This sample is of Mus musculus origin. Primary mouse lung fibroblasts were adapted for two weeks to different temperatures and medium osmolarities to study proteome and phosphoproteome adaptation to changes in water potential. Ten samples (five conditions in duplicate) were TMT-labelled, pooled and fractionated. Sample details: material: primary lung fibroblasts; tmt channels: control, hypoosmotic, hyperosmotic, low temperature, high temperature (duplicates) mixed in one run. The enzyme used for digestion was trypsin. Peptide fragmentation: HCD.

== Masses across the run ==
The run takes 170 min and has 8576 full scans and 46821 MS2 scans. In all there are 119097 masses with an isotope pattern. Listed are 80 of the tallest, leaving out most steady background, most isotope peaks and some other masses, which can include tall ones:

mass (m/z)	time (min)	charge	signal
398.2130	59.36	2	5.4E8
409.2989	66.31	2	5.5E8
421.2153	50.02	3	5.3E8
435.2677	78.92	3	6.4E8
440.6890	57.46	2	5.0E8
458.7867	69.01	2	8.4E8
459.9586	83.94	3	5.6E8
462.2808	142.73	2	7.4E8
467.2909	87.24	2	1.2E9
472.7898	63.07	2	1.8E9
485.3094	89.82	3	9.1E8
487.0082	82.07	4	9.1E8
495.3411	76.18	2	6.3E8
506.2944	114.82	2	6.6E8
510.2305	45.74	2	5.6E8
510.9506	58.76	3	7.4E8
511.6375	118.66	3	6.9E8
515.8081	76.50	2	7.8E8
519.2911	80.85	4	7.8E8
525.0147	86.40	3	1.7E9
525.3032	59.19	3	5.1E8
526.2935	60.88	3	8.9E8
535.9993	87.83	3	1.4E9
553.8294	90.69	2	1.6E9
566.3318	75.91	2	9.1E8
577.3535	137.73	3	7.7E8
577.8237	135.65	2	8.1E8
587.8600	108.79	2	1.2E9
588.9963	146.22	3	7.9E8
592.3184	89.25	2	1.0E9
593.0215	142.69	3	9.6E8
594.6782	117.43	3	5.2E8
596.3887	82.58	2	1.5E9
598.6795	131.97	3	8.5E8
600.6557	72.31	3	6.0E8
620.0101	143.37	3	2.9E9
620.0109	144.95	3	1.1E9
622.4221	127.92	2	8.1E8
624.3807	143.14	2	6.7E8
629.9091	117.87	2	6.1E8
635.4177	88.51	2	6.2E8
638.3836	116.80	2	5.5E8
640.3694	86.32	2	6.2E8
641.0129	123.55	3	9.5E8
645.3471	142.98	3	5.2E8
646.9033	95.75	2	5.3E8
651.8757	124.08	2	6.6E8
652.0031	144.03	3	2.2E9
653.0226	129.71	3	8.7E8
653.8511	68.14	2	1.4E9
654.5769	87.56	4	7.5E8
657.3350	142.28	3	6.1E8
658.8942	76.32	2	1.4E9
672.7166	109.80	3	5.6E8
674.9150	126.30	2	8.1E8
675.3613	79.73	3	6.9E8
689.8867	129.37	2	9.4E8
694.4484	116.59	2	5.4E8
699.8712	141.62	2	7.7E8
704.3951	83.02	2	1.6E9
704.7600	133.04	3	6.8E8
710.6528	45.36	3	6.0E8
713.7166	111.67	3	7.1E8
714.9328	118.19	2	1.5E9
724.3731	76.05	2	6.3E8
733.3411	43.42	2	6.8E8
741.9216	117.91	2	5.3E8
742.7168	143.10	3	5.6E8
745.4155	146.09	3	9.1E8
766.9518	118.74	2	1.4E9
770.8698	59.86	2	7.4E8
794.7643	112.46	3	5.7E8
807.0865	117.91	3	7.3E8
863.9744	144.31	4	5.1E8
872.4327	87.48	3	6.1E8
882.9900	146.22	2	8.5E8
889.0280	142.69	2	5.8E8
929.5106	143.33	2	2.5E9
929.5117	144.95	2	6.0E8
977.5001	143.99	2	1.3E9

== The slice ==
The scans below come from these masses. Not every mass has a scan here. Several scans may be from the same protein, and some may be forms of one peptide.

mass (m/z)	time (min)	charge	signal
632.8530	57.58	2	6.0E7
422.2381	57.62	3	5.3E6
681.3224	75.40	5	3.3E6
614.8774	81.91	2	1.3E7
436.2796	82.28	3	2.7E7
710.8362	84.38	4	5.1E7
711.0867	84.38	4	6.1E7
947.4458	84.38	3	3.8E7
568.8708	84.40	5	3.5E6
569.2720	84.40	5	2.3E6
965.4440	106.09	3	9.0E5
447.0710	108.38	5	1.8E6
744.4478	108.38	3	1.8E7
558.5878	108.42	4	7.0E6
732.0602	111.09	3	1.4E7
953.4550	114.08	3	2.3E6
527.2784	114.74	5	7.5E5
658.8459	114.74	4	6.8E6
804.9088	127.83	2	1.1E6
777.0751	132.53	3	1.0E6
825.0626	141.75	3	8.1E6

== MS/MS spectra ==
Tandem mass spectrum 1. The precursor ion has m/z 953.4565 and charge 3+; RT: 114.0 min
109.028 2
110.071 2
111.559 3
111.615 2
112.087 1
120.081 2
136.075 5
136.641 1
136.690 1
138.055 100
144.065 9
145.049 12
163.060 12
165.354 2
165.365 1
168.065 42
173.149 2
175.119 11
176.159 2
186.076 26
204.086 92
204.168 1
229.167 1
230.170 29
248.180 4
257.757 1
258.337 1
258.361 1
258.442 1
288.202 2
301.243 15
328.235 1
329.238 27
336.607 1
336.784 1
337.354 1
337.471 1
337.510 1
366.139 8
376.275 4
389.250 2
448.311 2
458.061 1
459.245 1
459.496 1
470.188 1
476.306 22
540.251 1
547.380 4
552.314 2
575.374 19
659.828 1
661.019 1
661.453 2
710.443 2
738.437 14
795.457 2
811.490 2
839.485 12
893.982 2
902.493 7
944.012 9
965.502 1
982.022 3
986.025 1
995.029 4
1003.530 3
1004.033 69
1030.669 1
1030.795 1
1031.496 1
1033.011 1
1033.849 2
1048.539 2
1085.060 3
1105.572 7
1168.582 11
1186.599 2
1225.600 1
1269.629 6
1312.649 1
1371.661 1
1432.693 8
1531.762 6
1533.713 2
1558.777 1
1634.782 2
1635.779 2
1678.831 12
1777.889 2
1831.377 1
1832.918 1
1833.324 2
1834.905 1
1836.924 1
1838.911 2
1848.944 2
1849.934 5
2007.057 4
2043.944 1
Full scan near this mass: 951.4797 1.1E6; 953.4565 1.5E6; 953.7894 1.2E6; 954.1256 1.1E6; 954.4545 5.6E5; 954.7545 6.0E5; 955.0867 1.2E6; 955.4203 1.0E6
Proposed sequence: (tmt)-VFVYTPTTN(HexNAc2Hex4)YTLR
Assignment confidence: high
Matched peaks: {"Imm-R-NH3": 112.09, "Imm-F": 120.08, "Imm-Y": 136.08, "HexNAc fragment oxonium": 138.06, "HexNAc fragment oxonium": 144.07, "HexNAc-2H2O oxonium": 168.07, "y1+": 175.12, "HexNAc-H2O oxonium": 186.08, "HexNAc oxonium": 204.09, "tag ion": 230.17, "y2+": 288.20, "a1+": 301.24, "b1+": 329.24, "HexHexNAc oxonium": 366.14, "y3+": 389.25, "a2+": 448.31, "b2+": 476.31, "a3+": 547.38, "y4+": 552.31, "b3+": 575.37, "a4+": 710.44, "b4+": 738.44, "a5+": 811.49, "b5+": 839.49, "Y0++": 902.49, "y8+": 965.50, "Y1++": 1004.03, "y9-H2O+": 1048.54, "Y2++": 1105.57, "Y3++": 1186.60, "Y1+": 2007.06}

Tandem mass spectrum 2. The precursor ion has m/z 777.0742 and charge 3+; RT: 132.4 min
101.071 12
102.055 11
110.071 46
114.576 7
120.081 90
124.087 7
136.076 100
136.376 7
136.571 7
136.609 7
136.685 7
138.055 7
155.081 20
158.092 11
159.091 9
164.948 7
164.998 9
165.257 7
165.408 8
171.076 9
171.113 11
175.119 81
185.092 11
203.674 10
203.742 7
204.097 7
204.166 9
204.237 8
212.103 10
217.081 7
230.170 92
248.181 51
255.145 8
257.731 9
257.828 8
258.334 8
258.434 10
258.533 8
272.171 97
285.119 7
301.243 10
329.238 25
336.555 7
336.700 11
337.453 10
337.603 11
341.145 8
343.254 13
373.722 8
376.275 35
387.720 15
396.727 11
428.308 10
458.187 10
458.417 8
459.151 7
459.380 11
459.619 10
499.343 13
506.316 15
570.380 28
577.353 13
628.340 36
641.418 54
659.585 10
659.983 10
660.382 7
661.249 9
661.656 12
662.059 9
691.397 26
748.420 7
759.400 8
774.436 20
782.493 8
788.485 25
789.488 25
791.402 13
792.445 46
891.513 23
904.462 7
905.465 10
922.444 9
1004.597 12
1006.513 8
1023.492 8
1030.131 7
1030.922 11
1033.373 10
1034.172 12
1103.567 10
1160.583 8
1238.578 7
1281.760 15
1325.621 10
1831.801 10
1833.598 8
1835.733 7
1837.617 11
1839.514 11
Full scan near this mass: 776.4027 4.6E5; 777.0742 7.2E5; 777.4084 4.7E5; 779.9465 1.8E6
Proposed sequence: (tmt)-LYANTVLSGGTTMYPGIADR
Assignment confidence: low
Could also be: (tmt)-LYANTVLSGGTTMYPGLADR (low)
Mass alone cannot separate the I and L versions.
Matched peaks under the best match: {"Imm-Y": 136.08, "y2-H2O++": 136.57, "y1-NH3+": 158.09, "y1+": 175.12, "tag ion": 230.17, "b1+": 343.25, "b2+": 506.32, "b3+": 577.35, "y6+": 628.34, "b4+": 691.40, "b5-H2O+": 774.44, "y7+": 791.40, "b5+": 792.45, "b6+": 891.51, "y8+": 922.44, "b7+": 1004.60, "y9+": 1023.49, "y12+": 1238.58, "y13+": 1325.62}

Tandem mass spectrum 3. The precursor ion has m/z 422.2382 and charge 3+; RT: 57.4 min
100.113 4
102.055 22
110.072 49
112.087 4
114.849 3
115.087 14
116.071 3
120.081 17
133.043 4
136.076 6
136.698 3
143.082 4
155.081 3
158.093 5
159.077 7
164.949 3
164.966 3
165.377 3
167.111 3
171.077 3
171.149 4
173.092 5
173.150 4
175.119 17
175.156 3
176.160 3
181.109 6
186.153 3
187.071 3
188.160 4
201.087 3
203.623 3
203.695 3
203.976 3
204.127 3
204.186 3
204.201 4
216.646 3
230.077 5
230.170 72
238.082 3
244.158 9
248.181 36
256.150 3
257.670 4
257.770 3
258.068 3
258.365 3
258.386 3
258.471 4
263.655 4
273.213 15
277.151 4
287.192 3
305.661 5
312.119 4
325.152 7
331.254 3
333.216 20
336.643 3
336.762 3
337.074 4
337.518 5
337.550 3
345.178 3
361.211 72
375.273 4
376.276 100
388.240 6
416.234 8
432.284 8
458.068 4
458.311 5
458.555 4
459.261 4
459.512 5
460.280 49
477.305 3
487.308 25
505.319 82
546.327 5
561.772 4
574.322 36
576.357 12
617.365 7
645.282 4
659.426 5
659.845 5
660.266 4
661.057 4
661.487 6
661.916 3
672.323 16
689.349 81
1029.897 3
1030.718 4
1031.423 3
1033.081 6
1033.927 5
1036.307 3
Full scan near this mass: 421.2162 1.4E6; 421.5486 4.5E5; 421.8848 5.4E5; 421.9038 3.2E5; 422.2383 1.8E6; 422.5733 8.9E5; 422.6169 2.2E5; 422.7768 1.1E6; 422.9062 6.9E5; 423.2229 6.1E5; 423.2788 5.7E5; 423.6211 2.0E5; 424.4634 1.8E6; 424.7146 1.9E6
Proposed sequence: (tmt)-MVNDAEK(tmt)
Assignment confidence: very high
Matched peaks: {"Imm-E": 102.06, "int(DA-CO)": 159.08, "int(AE-CO)": 173.09, "int(DA)": 187.07, "int(AE)": 201.09, "int(ND)": 230.08, "tag ion": 230.17, "y2-H2O++": 244.16, "a1+": 333.22, "b1+": 361.21, "y1+": 376.28, "precursor-H2O+++": 416.23, "a2+": 432.28, "b2+": 460.28, "y2-H2O+": 487.31, "y2+": 505.32, "a3+": 546.33, "b3+": 574.32, "y3+": 576.36, "b4-NH3+": 672.32, "b4+": 689.35}

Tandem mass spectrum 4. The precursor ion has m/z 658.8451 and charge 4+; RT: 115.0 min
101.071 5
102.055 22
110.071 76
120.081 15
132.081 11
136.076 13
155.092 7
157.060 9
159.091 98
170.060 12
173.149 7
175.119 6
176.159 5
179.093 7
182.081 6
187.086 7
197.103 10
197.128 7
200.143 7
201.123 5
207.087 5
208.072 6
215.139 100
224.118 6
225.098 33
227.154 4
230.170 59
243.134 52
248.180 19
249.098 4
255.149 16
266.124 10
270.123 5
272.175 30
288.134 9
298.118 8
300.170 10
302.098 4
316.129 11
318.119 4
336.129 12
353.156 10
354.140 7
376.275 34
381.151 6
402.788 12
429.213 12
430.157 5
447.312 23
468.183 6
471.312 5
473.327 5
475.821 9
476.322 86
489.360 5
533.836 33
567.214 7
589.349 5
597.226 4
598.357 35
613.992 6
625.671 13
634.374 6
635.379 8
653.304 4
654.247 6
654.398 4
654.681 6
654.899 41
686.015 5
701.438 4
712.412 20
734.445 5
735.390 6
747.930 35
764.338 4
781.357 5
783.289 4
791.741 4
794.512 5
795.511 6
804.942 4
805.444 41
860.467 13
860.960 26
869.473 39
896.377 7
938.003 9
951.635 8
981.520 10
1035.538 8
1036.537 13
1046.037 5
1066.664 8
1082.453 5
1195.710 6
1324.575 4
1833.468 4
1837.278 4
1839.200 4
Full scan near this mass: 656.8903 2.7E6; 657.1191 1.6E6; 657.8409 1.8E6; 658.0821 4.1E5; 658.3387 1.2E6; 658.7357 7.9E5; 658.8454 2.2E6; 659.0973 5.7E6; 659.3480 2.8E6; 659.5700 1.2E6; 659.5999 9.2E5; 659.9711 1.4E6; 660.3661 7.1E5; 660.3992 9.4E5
Proposed sequence: IEWLESHQDADIEDFK(tmt)AK(tmt)
Assignment confidence: very high
Matched peaks: {"Imm-Q": 101.07, "Imm-E": 102.06, "Imm-H": 110.07, "Imm-F": 120.08, "Imm-W": 159.09, "int(SH-CO)": 197.10, "int(SH-H2O)": 207.09, "a2+": 215.14, "int(SH)": 225.10, "tag ion": 230.17, "b2+": 243.13, "int(HQ)": 266.12, "int(WL-CO)": 272.18, "int(EW-CO)": 288.13, "int(EW-H2O)": 298.12, "int(WL)": 300.17, "int(DAD)": 302.10, "int(EW)": 316.13, "int(ESH-H2O)": 336.13, "int(SHQ)": 353.16, "int(ESH)": 354.14, "y1+": 376.28, "int(HQD)": 381.15, "y3++": 402.79, "b3+": 429.21, "int(QDAD)": 430.16, "y2+": 447.31, "int(SHQD)": 468.18, "y4++": 476.32, "y5++": 533.84, "y6-H2O++": 589.35, "y6++": 598.36, "y12+++": 625.67, "y13+++": 654.68, "y7++": 654.90, "y8++": 712.41, "y15+++": 735.39, "y9++": 747.93, "y10++": 805.44, "y11-H2O++": 860.47, "y11-NH3++": 860.96, "y11++": 869.47, "y12++": 938.00, "y4+": 951.64, "y13++": 981.52, "y14++": 1046.04, "y5+": 1066.66, "y6+": 1195.71, "b11+": 1324.58}

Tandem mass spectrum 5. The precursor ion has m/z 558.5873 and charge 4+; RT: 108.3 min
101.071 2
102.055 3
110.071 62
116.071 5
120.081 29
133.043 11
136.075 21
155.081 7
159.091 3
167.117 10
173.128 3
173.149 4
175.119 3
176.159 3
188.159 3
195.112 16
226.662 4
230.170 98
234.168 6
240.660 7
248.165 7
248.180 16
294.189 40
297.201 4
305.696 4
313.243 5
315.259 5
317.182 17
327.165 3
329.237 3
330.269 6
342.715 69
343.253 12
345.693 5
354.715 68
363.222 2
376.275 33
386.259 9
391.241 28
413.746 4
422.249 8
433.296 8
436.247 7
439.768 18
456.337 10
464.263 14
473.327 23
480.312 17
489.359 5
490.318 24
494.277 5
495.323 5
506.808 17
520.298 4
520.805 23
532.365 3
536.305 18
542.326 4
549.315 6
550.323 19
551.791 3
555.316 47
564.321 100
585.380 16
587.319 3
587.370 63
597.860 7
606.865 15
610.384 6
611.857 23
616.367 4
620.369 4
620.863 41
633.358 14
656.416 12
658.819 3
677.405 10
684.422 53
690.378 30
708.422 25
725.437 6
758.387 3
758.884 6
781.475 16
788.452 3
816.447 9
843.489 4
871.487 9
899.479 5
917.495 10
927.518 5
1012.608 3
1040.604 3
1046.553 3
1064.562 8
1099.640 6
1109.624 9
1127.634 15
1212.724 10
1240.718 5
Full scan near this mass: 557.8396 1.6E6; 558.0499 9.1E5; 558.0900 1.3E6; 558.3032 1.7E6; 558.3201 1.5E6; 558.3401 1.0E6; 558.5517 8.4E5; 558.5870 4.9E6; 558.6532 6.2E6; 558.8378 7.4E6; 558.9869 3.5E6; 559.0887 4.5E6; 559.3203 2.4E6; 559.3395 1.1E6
Proposed sequence: (tmt)-ARPTSAGGLSLLPPPPGGK(tmt)
Assignment confidence: very high
Matched peaks: {"int(PG)": 155.08, "int(PP-CO)": 167.12, "int(PP)": 195.11, "tag ion": 230.17, "y4++": 294.19, "y5++": 342.72, "y1+": 376.28, "y6++": 391.24, "y2+": 433.30, "y7++": 439.77, "b8++": 464.26, "y3+": 490.32, "b9++": 520.81, "b10-H2O++": 555.32, "b10++": 564.32, "y4+": 587.37, "b11-H2O++": 611.86, "b11++": 620.86, "b12++": 677.41, "y5+": 684.42, "y6+": 781.48, "b8+": 927.52, "a9+": 1012.61, "b9+": 1040.60, "a10+": 1099.64, "b10-H2O+": 1109.62, "b10+": 1127.63, "a11+": 1212.72, "b11+": 1240.72}

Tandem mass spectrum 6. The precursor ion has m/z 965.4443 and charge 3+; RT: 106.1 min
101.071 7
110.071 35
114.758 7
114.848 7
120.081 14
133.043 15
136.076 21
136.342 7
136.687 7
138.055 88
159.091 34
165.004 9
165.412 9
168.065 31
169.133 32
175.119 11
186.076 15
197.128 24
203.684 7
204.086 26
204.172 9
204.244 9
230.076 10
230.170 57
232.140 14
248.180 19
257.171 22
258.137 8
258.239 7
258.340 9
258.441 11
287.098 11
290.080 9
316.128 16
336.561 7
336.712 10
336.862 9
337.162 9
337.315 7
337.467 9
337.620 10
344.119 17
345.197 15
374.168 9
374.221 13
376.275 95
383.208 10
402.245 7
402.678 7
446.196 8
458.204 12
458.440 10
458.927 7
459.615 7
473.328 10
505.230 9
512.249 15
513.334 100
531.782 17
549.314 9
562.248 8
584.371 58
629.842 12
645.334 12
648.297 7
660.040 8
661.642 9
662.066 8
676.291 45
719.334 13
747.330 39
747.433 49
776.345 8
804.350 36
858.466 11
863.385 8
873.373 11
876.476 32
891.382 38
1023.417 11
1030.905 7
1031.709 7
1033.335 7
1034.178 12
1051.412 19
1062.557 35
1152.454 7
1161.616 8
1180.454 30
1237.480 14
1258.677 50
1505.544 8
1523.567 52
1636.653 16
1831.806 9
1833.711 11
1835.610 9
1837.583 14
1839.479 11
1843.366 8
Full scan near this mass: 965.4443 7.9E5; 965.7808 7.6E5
Proposed sequence: (tmt)-DC(cam)GNAGSC(cam)EGGNDLPVWEYAHK(tmt)
Assignment confidence: very high
Matched peaks: {"Imm-H": 110.07, "Imm-C(cam)": 133.04, "Imm-Y": 136.08, "Imm-W": 159.09, "int(PV-CO)": 169.13, "int(PV)": 197.13, "int(ND)": 230.08, "tag ion": 230.17, "y2++": 257.17, "int(GND)": 287.10, "int(C(cam)E)": 290.08, "int(WE)": 316.13, "int(GGND)": 344.12, "b1+": 345.20, "y4++": 374.22, "y1+": 376.28, "int(PVW)": 383.21, "b2+": 505.23, "int(PVWE)": 512.25, "y2+": 513.33, "y6++": 531.78, "b3+": 562.25, "y3+": 584.37, "y8++": 629.84, "a4+": 648.30, "b4+": 676.29, "a5+": 719.33, "b5+": 747.33, "y4+": 747.43, "b6+": 804.35, "y5-H2O+": 858.47, "a7+": 863.39, "b7-H2O+": 873.37, "y5+": 876.48, "b7+": 891.38, "a8+": 1023.42, "b8+": 1051.41, "y6+": 1062.56, "a9+": 1152.45, "y7+": 1161.62, "b9+": 1180.45, "b10+": 1237.48, "y8+": 1258.68, "b13-H2O+": 1505.54, "b13+": 1523.57, "b14+": 1636.65}

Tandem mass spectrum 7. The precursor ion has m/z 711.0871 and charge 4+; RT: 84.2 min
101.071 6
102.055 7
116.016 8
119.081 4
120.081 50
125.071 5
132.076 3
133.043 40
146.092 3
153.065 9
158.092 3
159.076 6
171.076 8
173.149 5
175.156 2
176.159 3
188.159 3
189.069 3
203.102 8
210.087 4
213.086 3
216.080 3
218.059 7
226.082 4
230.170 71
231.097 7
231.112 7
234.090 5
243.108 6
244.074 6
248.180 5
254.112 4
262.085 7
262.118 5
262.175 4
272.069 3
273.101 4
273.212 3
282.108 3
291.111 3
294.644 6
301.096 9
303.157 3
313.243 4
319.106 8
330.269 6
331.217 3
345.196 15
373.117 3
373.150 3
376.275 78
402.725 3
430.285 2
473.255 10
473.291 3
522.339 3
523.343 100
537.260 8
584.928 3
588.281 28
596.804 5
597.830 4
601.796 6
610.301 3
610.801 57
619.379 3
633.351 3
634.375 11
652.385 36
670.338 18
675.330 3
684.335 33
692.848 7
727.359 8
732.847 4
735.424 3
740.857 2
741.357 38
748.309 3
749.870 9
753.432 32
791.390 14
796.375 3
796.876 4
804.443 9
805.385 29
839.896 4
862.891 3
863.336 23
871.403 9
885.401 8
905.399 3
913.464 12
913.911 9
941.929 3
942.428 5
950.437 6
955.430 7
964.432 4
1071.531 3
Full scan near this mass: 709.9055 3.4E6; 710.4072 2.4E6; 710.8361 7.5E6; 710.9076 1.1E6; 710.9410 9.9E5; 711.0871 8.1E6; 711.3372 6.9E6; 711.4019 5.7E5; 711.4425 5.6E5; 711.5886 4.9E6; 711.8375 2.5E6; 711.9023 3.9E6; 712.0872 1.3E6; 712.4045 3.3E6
Proposed sequence: (tmt)-DQDC(cam)DK(tmt)FNQC(cam)GTC(cam)TEFK(tmt) via the M+1 peak
Assignment confidence: very high
Matched peaks: {"Imm-Q": 101.07, "Imm-E": 102.06, "Imm-F": 120.08, "Imm-C(cam)": 133.04, "int(GT)": 159.08, "int(TE-CO)": 203.10, "int(TE-H2O)": 213.09, "int(C(cam)G)": 218.06, "tag ion": 230.17, "int(TE)": 231.10, "int(TC(cam)-CO)": 234.09, "int(NQ)": 243.11, "int(TC(cam)-H2O)": 244.07, "int(TC(cam))": 262.09, "int(FN)": 262.12, "y2++": 262.18, "int(C(cam)GT-H2O)": 301.10, "int(C(cam)GT)": 319.11, "b1+": 345.20, "y1+": 376.28, "b2+": 473.26, "int(DK(tmt))": 473.29, "y2+": 523.34, "b3+": 588.28, "b6-H2O++": 601.80, "b6++": 610.80, "int(K(tmt)FN)": 619.38, "y3-H2O+": 634.38, "y3+": 652.39, "b7-H2O++": 675.33, "b7++": 684.34, "b8-NH3++": 732.85, "y4-H2O+": 735.42, "b8++": 741.36, "b4+": 748.31, "y4+": 753.43, "b9-H2O++": 796.38, "b9-NH3++": 796.88, "b9++": 805.39, "b5+": 863.34, "b10++": 885.40, "b11-NH3++": 905.40, "y5+": 913.46, "b11++": 913.91, "b12-H2O++": 955.43, "b12++": 964.43, "y7+": 1071.53}

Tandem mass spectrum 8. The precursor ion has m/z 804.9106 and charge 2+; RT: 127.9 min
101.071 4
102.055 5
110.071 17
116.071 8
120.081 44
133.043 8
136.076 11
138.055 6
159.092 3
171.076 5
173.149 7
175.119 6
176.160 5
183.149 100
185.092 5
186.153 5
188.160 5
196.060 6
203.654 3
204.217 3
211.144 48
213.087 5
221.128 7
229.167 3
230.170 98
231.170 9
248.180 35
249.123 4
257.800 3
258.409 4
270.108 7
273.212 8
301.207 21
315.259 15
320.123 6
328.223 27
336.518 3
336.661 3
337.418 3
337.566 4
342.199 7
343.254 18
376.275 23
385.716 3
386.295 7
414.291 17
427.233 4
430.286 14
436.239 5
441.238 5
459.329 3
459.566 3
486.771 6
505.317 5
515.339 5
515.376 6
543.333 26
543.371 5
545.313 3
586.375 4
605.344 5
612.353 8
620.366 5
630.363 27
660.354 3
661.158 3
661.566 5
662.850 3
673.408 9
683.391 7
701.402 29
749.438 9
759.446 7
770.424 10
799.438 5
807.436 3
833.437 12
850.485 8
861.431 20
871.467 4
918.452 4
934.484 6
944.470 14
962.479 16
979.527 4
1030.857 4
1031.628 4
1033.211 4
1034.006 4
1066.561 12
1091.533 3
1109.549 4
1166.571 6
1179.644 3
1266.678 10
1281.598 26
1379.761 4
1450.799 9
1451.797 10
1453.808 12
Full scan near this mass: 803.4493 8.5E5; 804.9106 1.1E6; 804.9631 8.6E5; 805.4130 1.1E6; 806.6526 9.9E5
Proposed sequence: (tmt)-AIESAC(cam)TFGDPIV
Assignment confidence: very high
Matched peaks: {"Imm-E": 102.06, "Imm-F": 120.08, "Imm-C(cam)": 133.04, "tag ion": 230.17, "y2+": 231.17, "int(GDP)": 270.11, "a1+": 273.21, "b1+": 301.21, "int(FGD)": 320.12, "y3+": 328.22, "a2+": 386.30, "b2+": 414.29, "a3+": 515.34, "b3+": 543.33, "b4-H2O+": 612.35, "b4+": 630.36, "a5+": 673.41, "b5-H2O+": 683.39, "b5+": 701.40, "a6+": 833.44, "b6+": 861.43, "a7+": 934.48, "b7-H2O+": 944.47, "b7+": 962.48, "b8-H2O+": 1091.53, "b8+": 1109.55, "b9+": 1166.57, "b10+": 1281.60}

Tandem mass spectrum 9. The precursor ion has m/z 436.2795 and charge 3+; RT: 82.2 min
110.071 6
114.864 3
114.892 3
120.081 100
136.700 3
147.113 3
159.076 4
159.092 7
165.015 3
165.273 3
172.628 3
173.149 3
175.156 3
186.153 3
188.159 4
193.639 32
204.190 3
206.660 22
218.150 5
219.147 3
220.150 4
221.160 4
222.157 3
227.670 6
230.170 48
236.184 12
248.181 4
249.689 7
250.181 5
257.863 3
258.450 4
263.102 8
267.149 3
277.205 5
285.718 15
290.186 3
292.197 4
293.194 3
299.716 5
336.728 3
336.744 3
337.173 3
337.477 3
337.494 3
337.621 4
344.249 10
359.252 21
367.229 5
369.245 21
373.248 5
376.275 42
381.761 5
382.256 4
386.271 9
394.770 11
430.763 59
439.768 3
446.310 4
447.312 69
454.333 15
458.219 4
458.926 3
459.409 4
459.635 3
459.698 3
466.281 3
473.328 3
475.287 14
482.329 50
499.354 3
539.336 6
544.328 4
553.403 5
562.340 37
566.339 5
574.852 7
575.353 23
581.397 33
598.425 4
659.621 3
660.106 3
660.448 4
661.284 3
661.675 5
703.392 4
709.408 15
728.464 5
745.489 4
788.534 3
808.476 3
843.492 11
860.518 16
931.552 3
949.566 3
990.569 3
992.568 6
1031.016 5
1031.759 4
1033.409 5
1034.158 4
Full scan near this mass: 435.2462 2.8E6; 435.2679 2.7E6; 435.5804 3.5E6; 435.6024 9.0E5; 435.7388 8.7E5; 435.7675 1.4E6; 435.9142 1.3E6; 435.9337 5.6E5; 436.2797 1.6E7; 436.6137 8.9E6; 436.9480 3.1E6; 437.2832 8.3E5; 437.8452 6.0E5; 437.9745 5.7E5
Proposed sequence: (tmt)-RIVFDAK(tmt)
Assignment confidence: very high
Matched peaks: {"Imm-F": 120.08, "b1++": 193.64, "tag ion": 230.17, "b2++": 250.18, "int(FD)": 263.10, "b3++": 299.72, "y1-NH3+": 359.25, "b4++": 373.25, "y1+": 376.28, "b1+": 386.27, "b5++": 430.76, "y2+": 447.31, "b6++": 466.28, "b2-NH3+": 482.33, "b2+": 499.35, "y3-H2O+": 544.33, "y3+": 562.34, "b3-NH3+": 581.40, "b3+": 598.43, "y4+": 709.41, "b4-NH3+": 728.46, "b4+": 745.49, "y5+": 808.48, "b5-NH3+": 843.49, "b5+": 860.52, "b6+": 931.55}

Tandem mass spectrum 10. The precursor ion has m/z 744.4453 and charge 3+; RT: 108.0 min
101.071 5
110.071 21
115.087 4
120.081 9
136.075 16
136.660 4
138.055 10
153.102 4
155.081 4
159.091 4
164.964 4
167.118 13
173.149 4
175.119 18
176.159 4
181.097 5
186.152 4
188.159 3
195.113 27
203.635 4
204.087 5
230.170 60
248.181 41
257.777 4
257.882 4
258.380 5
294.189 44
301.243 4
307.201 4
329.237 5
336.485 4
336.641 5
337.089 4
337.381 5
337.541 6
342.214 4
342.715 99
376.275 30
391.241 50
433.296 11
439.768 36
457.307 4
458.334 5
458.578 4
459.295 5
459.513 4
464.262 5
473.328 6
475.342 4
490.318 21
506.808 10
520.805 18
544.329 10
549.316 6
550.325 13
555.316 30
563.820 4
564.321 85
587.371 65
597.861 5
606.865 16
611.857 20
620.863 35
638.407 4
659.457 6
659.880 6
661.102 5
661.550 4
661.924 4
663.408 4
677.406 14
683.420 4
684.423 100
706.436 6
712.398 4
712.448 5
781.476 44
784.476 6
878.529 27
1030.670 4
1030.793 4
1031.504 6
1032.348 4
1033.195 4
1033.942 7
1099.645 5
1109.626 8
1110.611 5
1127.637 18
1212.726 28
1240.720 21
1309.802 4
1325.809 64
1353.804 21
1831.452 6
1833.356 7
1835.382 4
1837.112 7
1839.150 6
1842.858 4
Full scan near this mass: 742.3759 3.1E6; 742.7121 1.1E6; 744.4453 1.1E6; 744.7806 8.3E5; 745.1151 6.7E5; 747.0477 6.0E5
The same neutral mass as scan 5, at another charge and at about the same time. Shared peaks include scan 5's y3+, y4+, y4++, y5+, y5++, y6+, y6++ and y7++.
Proposed sequence: (tmt)-ARPTSAGGLSLLPPPPGGK(tmt)
Assignment confidence: very high
Matched peaks: {"int(PG)": 155.08, "int(PP-CO)": 167.12, "int(PP)": 195.11, "tag ion": 230.17, "y4++": 294.19, "y5++": 342.72, "y1+": 376.28, "y6++": 391.24, "y2+": 433.30, "y7++": 439.77, "b2+": 457.31, "b8++": 464.26, "y3+": 490.32, "b9++": 520.81, "b10-H2O++": 555.32, "b10++": 564.32, "y4+": 587.37, "b11-H2O++": 611.86, "b11++": 620.86, "b12++": 677.41, "y5+": 684.42, "y6+": 781.48, "y7+": 878.53, "a10+": 1099.65, "b10-H2O+": 1109.63, "b10-NH3+": 1110.61, "b10+": 1127.64, "a11+": 1212.73, "b11+": 1240.72, "a12+": 1325.81, "b12+": 1353.80}

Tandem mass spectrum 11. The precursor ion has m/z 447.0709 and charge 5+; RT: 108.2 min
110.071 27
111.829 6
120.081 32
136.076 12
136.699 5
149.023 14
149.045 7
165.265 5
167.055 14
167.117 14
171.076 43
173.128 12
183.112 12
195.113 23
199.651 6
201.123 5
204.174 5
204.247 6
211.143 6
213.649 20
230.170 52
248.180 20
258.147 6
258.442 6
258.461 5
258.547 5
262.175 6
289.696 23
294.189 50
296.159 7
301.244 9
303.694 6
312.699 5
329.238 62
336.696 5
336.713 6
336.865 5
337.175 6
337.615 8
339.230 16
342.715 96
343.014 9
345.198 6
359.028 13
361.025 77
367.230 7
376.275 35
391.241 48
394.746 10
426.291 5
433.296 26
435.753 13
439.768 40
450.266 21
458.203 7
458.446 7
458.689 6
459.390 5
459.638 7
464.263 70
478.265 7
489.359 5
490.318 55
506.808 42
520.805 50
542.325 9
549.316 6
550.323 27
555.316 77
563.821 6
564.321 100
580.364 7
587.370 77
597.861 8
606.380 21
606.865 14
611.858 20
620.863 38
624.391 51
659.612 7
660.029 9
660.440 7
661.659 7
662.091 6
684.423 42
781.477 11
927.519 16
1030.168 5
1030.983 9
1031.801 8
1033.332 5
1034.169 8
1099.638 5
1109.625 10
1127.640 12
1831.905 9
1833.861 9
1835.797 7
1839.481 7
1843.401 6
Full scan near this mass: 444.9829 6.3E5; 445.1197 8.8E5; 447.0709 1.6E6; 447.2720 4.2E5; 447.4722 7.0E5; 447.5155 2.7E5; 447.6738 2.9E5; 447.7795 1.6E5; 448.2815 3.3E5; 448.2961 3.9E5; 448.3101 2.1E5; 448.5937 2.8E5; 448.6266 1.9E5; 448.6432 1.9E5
Same neutral mass as scan 5, in a different charge state and at about the same time. The peaks in common include that scan's y3+, y4+, y4++, y5+, y5++, y6+, y6++ and y7++.
Proposed sequence: (tmt)-ARPTSAGGLSLLPPPPGGK(tmt)
Assignment confidence: very high
Matched peaks: {"int(PP-CO)": 167.12, "int(LS-CO)": 173.13, "int(LS-H2O)": 183.11, "int(PP)": 195.11, "int(LS)": 201.12, "int(LP)": 211.14, "tag ion": 230.17, "int(GLS)": 258.15, "y4++": 294.19, "y5++": 342.72, "y1+": 376.28, "y6++": 391.24, "y2+": 433.30, "b7++": 435.75, "y7++": 439.77, "b8++": 464.26, "y3+": 490.32, "b9++": 520.81, "b10-H2O++": 555.32, "b10++": 564.32, "y4+": 587.37, "b11-H2O++": 611.86, "b11++": 620.86, "y5+": 684.42, "y6+": 781.48, "b8+": 927.52, "a10+": 1099.64, "b10-H2O+": 1109.63, "b10+": 1127.64}

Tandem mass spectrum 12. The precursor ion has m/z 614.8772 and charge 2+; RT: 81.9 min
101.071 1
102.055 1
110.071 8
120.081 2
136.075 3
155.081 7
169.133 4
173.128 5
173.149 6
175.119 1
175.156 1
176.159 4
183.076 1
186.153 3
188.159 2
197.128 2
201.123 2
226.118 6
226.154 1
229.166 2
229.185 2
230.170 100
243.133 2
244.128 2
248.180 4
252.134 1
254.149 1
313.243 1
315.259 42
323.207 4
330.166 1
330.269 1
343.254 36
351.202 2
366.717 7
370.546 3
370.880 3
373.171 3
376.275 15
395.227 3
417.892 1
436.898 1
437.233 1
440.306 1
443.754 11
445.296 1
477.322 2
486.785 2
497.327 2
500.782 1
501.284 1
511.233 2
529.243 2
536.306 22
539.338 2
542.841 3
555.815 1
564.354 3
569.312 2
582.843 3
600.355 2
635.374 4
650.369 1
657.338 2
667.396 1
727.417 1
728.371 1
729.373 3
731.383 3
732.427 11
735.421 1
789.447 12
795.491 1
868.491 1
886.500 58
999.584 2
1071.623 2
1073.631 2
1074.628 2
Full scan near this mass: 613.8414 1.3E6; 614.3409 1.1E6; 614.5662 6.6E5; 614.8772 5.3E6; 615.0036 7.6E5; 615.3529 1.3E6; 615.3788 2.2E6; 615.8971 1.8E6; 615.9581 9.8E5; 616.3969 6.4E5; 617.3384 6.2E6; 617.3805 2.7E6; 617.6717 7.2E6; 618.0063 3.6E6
Proposed sequence: (tmt)-IPGPVC(cam)K(tmt)
Assignment confidence: very high
Matched peaks: {"int(PG)": 155.08, "int(PV-CO)": 169.13, "int(PV)": 197.13, "tag ion": 230.17, "int(PGP)": 252.13, "int(GPV)": 254.15, "a1+": 315.26, "b1+": 343.25, "int(PGPV)": 351.20, "y4++": 366.72, "y1+": 376.28, "y5++": 395.23, "b2+": 440.31, "y6++": 443.75, "b3+": 497.33, "int(PGPVC(cam))": 511.23, "y2+": 536.31, "y3+": 635.37, "y4+": 732.43, "y5+": 789.45, "y6+": 886.50}

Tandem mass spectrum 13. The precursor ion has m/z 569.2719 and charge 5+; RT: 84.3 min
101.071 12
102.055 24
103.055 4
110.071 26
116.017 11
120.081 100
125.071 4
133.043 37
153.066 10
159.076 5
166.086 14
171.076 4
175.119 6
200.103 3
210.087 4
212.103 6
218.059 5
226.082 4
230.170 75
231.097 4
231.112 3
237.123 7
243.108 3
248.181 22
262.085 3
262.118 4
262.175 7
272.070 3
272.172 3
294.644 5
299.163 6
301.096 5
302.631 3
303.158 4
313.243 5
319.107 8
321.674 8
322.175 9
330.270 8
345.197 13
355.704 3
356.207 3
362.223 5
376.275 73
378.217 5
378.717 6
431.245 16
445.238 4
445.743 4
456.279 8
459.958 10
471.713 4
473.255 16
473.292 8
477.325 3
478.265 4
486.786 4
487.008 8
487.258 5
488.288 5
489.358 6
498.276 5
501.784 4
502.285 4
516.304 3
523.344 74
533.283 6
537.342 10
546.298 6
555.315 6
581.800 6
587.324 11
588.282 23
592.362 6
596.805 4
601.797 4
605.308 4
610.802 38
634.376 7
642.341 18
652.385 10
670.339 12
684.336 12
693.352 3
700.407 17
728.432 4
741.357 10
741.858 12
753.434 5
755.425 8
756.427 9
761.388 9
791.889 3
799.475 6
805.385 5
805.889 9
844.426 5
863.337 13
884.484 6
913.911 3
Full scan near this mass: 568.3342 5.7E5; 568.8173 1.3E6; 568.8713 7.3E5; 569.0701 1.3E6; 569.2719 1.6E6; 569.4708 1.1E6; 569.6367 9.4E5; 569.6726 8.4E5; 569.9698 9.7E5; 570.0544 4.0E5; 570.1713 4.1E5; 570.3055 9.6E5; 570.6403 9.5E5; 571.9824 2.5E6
Proposed sequence: (tmt)-DQDC(cam)DK(tmt)FNQC(cam)GTC(cam)TEFK(tmt) via the M+2 peak
Assignment confidence: very high
Matched peaks: {"Imm-Q": 101.07, "Imm-E": 102.06, "Imm-F": 120.08, "Imm-C(cam)": 133.04, "tag ion": 230.17, "y2++": 262.18, "int(C(cam)GT-H2O)": 301.10, "int(C(cam)GT)": 319.11, "b1+": 345.20, "y1+": 376.28, "b2+": 473.26, "y2+": 523.34, "b3+": 588.28, "b6-H2O++": 601.80, "b6++": 610.80, "y3-H2O+": 634.38, "y3+": 652.39, "b7++": 684.34, "b8++": 741.36, "b8++ M+1": 741.86, "y4+": 753.43, "b9++": 805.39, "b9++ M+1": 805.89, "b5+": 863.34, "b11++": 913.91}

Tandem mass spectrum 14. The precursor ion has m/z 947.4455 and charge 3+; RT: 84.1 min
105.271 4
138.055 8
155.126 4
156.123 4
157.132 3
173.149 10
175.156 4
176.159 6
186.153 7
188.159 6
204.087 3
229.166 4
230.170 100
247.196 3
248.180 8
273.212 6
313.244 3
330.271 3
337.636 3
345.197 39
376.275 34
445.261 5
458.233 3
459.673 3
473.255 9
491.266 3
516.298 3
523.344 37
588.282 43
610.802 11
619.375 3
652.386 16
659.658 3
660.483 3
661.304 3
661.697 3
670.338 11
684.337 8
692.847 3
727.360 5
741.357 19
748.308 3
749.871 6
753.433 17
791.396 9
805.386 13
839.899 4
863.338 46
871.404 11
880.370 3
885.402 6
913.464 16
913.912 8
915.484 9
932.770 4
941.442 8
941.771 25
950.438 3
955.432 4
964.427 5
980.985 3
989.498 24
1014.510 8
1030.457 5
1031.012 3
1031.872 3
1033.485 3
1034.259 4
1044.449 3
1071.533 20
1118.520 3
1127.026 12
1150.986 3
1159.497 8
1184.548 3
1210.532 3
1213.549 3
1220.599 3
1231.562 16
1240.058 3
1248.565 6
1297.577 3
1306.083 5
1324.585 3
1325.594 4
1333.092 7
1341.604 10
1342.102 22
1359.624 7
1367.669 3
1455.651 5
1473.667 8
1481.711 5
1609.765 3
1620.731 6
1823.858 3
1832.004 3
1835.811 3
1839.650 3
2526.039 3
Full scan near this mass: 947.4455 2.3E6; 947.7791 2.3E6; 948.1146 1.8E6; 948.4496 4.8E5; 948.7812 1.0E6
Proposed sequence: (tmt)-DQDC(cam)DK(tmt)FNQC(cam)GTC(cam)TEFK(tmt)
Assignment confidence: very high
Matched peaks: {"tag ion": 230.17, "b1+": 345.20, "y1+": 376.28, "a2+": 445.26, "b2+": 473.26, "y2+": 523.34, "b3+": 588.28, "b6++": 610.80, "int(K(tmt)FN)": 619.38, "y3+": 652.39, "b7++": 684.34, "b8++": 741.36, "b4+": 748.31, "y4+": 753.43, "b9++": 805.39, "b5+": 863.34, "b10++": 885.40, "y5+": 913.46, "b11++": 913.91, "precursor-H2O+++": 941.44, "precursor-NH3+++": 941.77, "b12-H2O++": 955.43, "b12++": 964.43, "y12-NH3++": 980.99, "y12++": 989.50, "y6+": 1014.51, "b13++": 1044.45, "y7+": 1071.53, "y14-NH3++": 1118.52, "y14++": 1127.03, "b15-NH3++": 1150.99, "b15++": 1159.50, "y15++": 1184.55, "y8-H2O+": 1213.55, "b6+": 1220.60, "y8+": 1231.56, "y16-NH3++": 1240.06, "y16++": 1248.57, "y9-H2O+": 1341.60, "y9+": 1359.62, "b7+": 1367.67, "y10-H2O+": 1455.65, "y10+": 1473.67, "b8+": 1481.71, "b9+": 1609.77, "y11+": 1620.73}

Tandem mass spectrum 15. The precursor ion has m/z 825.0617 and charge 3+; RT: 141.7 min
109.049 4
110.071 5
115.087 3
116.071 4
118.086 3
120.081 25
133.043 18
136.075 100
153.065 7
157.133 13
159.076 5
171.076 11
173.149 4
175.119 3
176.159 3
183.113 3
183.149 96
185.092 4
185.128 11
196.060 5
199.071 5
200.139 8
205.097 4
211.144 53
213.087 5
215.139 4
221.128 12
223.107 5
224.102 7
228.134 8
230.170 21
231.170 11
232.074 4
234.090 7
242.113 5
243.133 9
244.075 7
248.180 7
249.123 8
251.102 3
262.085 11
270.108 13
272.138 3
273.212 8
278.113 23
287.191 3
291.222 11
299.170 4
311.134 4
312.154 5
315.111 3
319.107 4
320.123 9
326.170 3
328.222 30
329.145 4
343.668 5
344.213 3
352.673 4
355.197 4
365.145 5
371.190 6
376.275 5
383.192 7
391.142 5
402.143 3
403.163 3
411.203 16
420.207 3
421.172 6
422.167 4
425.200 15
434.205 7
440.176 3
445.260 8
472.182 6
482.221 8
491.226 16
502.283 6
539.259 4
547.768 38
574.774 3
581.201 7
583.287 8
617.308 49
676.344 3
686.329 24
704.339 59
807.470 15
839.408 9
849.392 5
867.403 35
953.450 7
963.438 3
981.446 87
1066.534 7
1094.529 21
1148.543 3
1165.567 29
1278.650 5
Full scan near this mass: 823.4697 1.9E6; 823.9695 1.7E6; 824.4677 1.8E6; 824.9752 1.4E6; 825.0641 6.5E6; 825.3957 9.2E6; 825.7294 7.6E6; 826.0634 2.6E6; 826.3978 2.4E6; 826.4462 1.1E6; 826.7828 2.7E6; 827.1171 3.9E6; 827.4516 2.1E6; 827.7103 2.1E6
Relative to scan 8, this peptide measures about 864.36 Da heavier. Shared peaks include scan 8's y2+ and y3+. Shifted by that mass: that scan's b1+ to 1165.57 (b10+ here), b2+ to 1278.65 (b11+ here).
Proposed sequence: (tmt)-GGTGDSYNLAIESAC(cam)TFGDPIV
Assignment confidence: very high
Matched peaks: {"y1+": 118.09, "Imm-F": 120.08, "Imm-C(cam)": 133.04, "Imm-Y": 136.08, "int(LA-CO)": 157.13, "int(GT)": 159.08, "int(PI-CO)": 183.15, "int(DP-CO)": 185.09, "int(LA)": 185.13, "int(NL-CO)": 200.14, "int(FG)": 205.10, "int(PI)": 211.14, "int(DP)": 213.09, "int(IE-CO)": 215.14, "int(TF-CO)": 221.13, "int(SY-CO)": 223.11, "int(NL)": 228.13, "tag ion": 230.17, "y2+": 231.17, "int(AC(cam))": 232.07, "int(C(cam)T-CO)": 234.09, "int(IE)": 243.13, "int(C(cam)T-H2O)": 244.08, "int(TF)": 249.12, "int(SY)": 251.10, "int(C(cam)T)": 262.09, "int(GDP)": 270.11, "int(YN)": 278.11, "b1+": 287.19, "int(NLA)": 299.17, "int(SAC(cam))": 319.11, "int(FGD)": 320.12, "int(DPI)": 326.17, "y3+": 328.22, "b2+": 344.21, "int(SYN)": 365.15, "int(GDPI)": 383.19, "int(TFGD)": 421.17, "b3+": 445.26, "b4+": 502.28, "b5+": 617.31, "a6+": 676.34, "b6-H2O+": 686.33, "b6+": 704.34, "a7+": 839.41, "b7-H2O+": 849.39, "b7+": 867.40, "a8+": 953.45, "b8-H2O+": 963.44, "b8+": 981.45, "a9+": 1066.53, "b9+": 1094.53, "b10-NH3+": 1148.54, "b10+": 1165.57, "b11+": 1278.65}

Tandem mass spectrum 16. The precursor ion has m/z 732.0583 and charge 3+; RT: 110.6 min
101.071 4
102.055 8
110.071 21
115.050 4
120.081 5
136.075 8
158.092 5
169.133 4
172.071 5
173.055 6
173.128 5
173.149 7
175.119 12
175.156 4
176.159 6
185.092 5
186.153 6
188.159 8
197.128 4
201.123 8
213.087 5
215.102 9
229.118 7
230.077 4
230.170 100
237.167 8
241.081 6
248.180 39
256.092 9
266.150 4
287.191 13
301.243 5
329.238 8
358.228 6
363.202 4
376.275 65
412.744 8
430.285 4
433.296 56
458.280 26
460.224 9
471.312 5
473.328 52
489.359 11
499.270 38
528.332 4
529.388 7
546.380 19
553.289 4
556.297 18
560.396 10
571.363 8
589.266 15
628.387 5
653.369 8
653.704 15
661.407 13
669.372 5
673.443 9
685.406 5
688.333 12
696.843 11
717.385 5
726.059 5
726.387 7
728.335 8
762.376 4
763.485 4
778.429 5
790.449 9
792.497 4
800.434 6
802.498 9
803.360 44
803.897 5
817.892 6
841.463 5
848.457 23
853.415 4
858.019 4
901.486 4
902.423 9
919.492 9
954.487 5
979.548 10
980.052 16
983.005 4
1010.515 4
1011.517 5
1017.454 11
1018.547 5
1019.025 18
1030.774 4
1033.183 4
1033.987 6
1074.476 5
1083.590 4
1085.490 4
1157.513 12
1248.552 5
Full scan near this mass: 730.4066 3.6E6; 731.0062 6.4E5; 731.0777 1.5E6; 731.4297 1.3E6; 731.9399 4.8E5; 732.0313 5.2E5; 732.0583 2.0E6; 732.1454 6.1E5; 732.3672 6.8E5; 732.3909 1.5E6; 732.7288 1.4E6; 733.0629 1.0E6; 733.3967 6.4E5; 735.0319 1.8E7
Proposed sequence: (tmt)-GPDGLTALEATDNQAIK(tmt) + a sodium ion in place of a proton (+21.982 Da) (site open)
Assignment confidence: high
Matched peaks: {"Imm-Q": 101.07, "Imm-E": 102.06, "tag ion": 230.17, "b1+": 287.19, "y1+": 376.28, "y2+": 489.36, "b3+": 499.27, "b4+": 556.30, "y3+": 560.40, "b5+": 669.37, "precursor-H2O+++": 726.06, "precursor-NH3+++": 726.39, "y5+": 802.50, "b7+": 841.46, "y14++": 848.46, "y16++": 954.49, "b9+": 1083.59}

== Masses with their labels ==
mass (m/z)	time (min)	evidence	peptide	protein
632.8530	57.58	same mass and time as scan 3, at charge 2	(tmt)-MVNDAEK(tmt)	Hspa5
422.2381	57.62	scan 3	(tmt)-MVNDAEK(tmt)	Hspa5
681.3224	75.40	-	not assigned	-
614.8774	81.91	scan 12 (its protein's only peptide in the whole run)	(tmt)-IPGPVC(cam)K(tmt)	Brix1 (rests on one peptide)
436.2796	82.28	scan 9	(tmt)-RIVFDAK(tmt)	Tmx3
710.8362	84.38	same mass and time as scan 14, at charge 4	(tmt)-DQDC(cam)DK(tmt)FNQC(cam)GTC(cam)TEFK(tmt)	Ctsz
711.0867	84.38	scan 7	(tmt)-DQDC(cam)DK(tmt)FNQC(cam)GTC(cam)TEFK(tmt) via the M+1 peak	Ctsz
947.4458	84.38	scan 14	(tmt)-DQDC(cam)DK(tmt)FNQC(cam)GTC(cam)TEFK(tmt)	Ctsz
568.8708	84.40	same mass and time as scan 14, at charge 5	(tmt)-DQDC(cam)DK(tmt)FNQC(cam)GTC(cam)TEFK(tmt)	Ctsz
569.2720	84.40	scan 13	(tmt)-DQDC(cam)DK(tmt)FNQC(cam)GTC(cam)TEFK(tmt) via the M+2 peak	Ctsz
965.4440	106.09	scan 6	(tmt)-DC(cam)GNAGSC(cam)EGGNDLPVWEYAHK(tmt)	Ctsz
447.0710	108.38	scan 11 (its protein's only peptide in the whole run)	(tmt)-ARPTSAGGLSLLPPPPGGK(tmt)	Necap2 (rests on one peptide)
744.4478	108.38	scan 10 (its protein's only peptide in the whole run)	(tmt)-ARPTSAGGLSLLPPPPGGK(tmt)	Necap2 (rests on one peptide)
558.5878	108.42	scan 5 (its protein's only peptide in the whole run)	(tmt)-ARPTSAGGLSLLPPPPGGK(tmt)	Necap2 (rests on one peptide)
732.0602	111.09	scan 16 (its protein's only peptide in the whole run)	(tmt)-GPDGLTALEATDNQAIK(tmt) with a sodium ion in place of a proton (+21.982 Da); the site is not settled	Mtpn (rests on one peptide)
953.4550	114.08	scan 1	(tmt)-VFVYTPTTN(HexNAc2Hex4)YTLR	Pla2g15
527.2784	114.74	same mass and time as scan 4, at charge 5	IEWLESHQDADIEDFK(tmt)AK(tmt)	Hspa5
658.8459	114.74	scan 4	IEWLESHQDADIEDFK(tmt)AK(tmt)	Hspa5
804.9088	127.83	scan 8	(tmt)-AIESAC(cam)TFGDPIV	Ctsz
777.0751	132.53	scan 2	(tmt)-LYANTVLSGGTTMYPGIADR (I or L uncertain)	Actg1 (or a close relative)
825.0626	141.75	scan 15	(tmt)-GGTGDSYNLAIESAC(cam)TFGDPIV	Ctsz

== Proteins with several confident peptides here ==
- Scans 3 and 4: 2 peptides of Endoplasmic reticulum chaperone BiP (Hspa5, P20029). These scans cover residues 542-548 and 603-620 of its 655 residues.
- Scans 6, 7, 8, 13, 14 and 15: 4 peptides of Cathepsin Z (Ctsz, Q9WUU7). These scans cover residues 127-148, 163-179 and 285-306 of its 306 residues.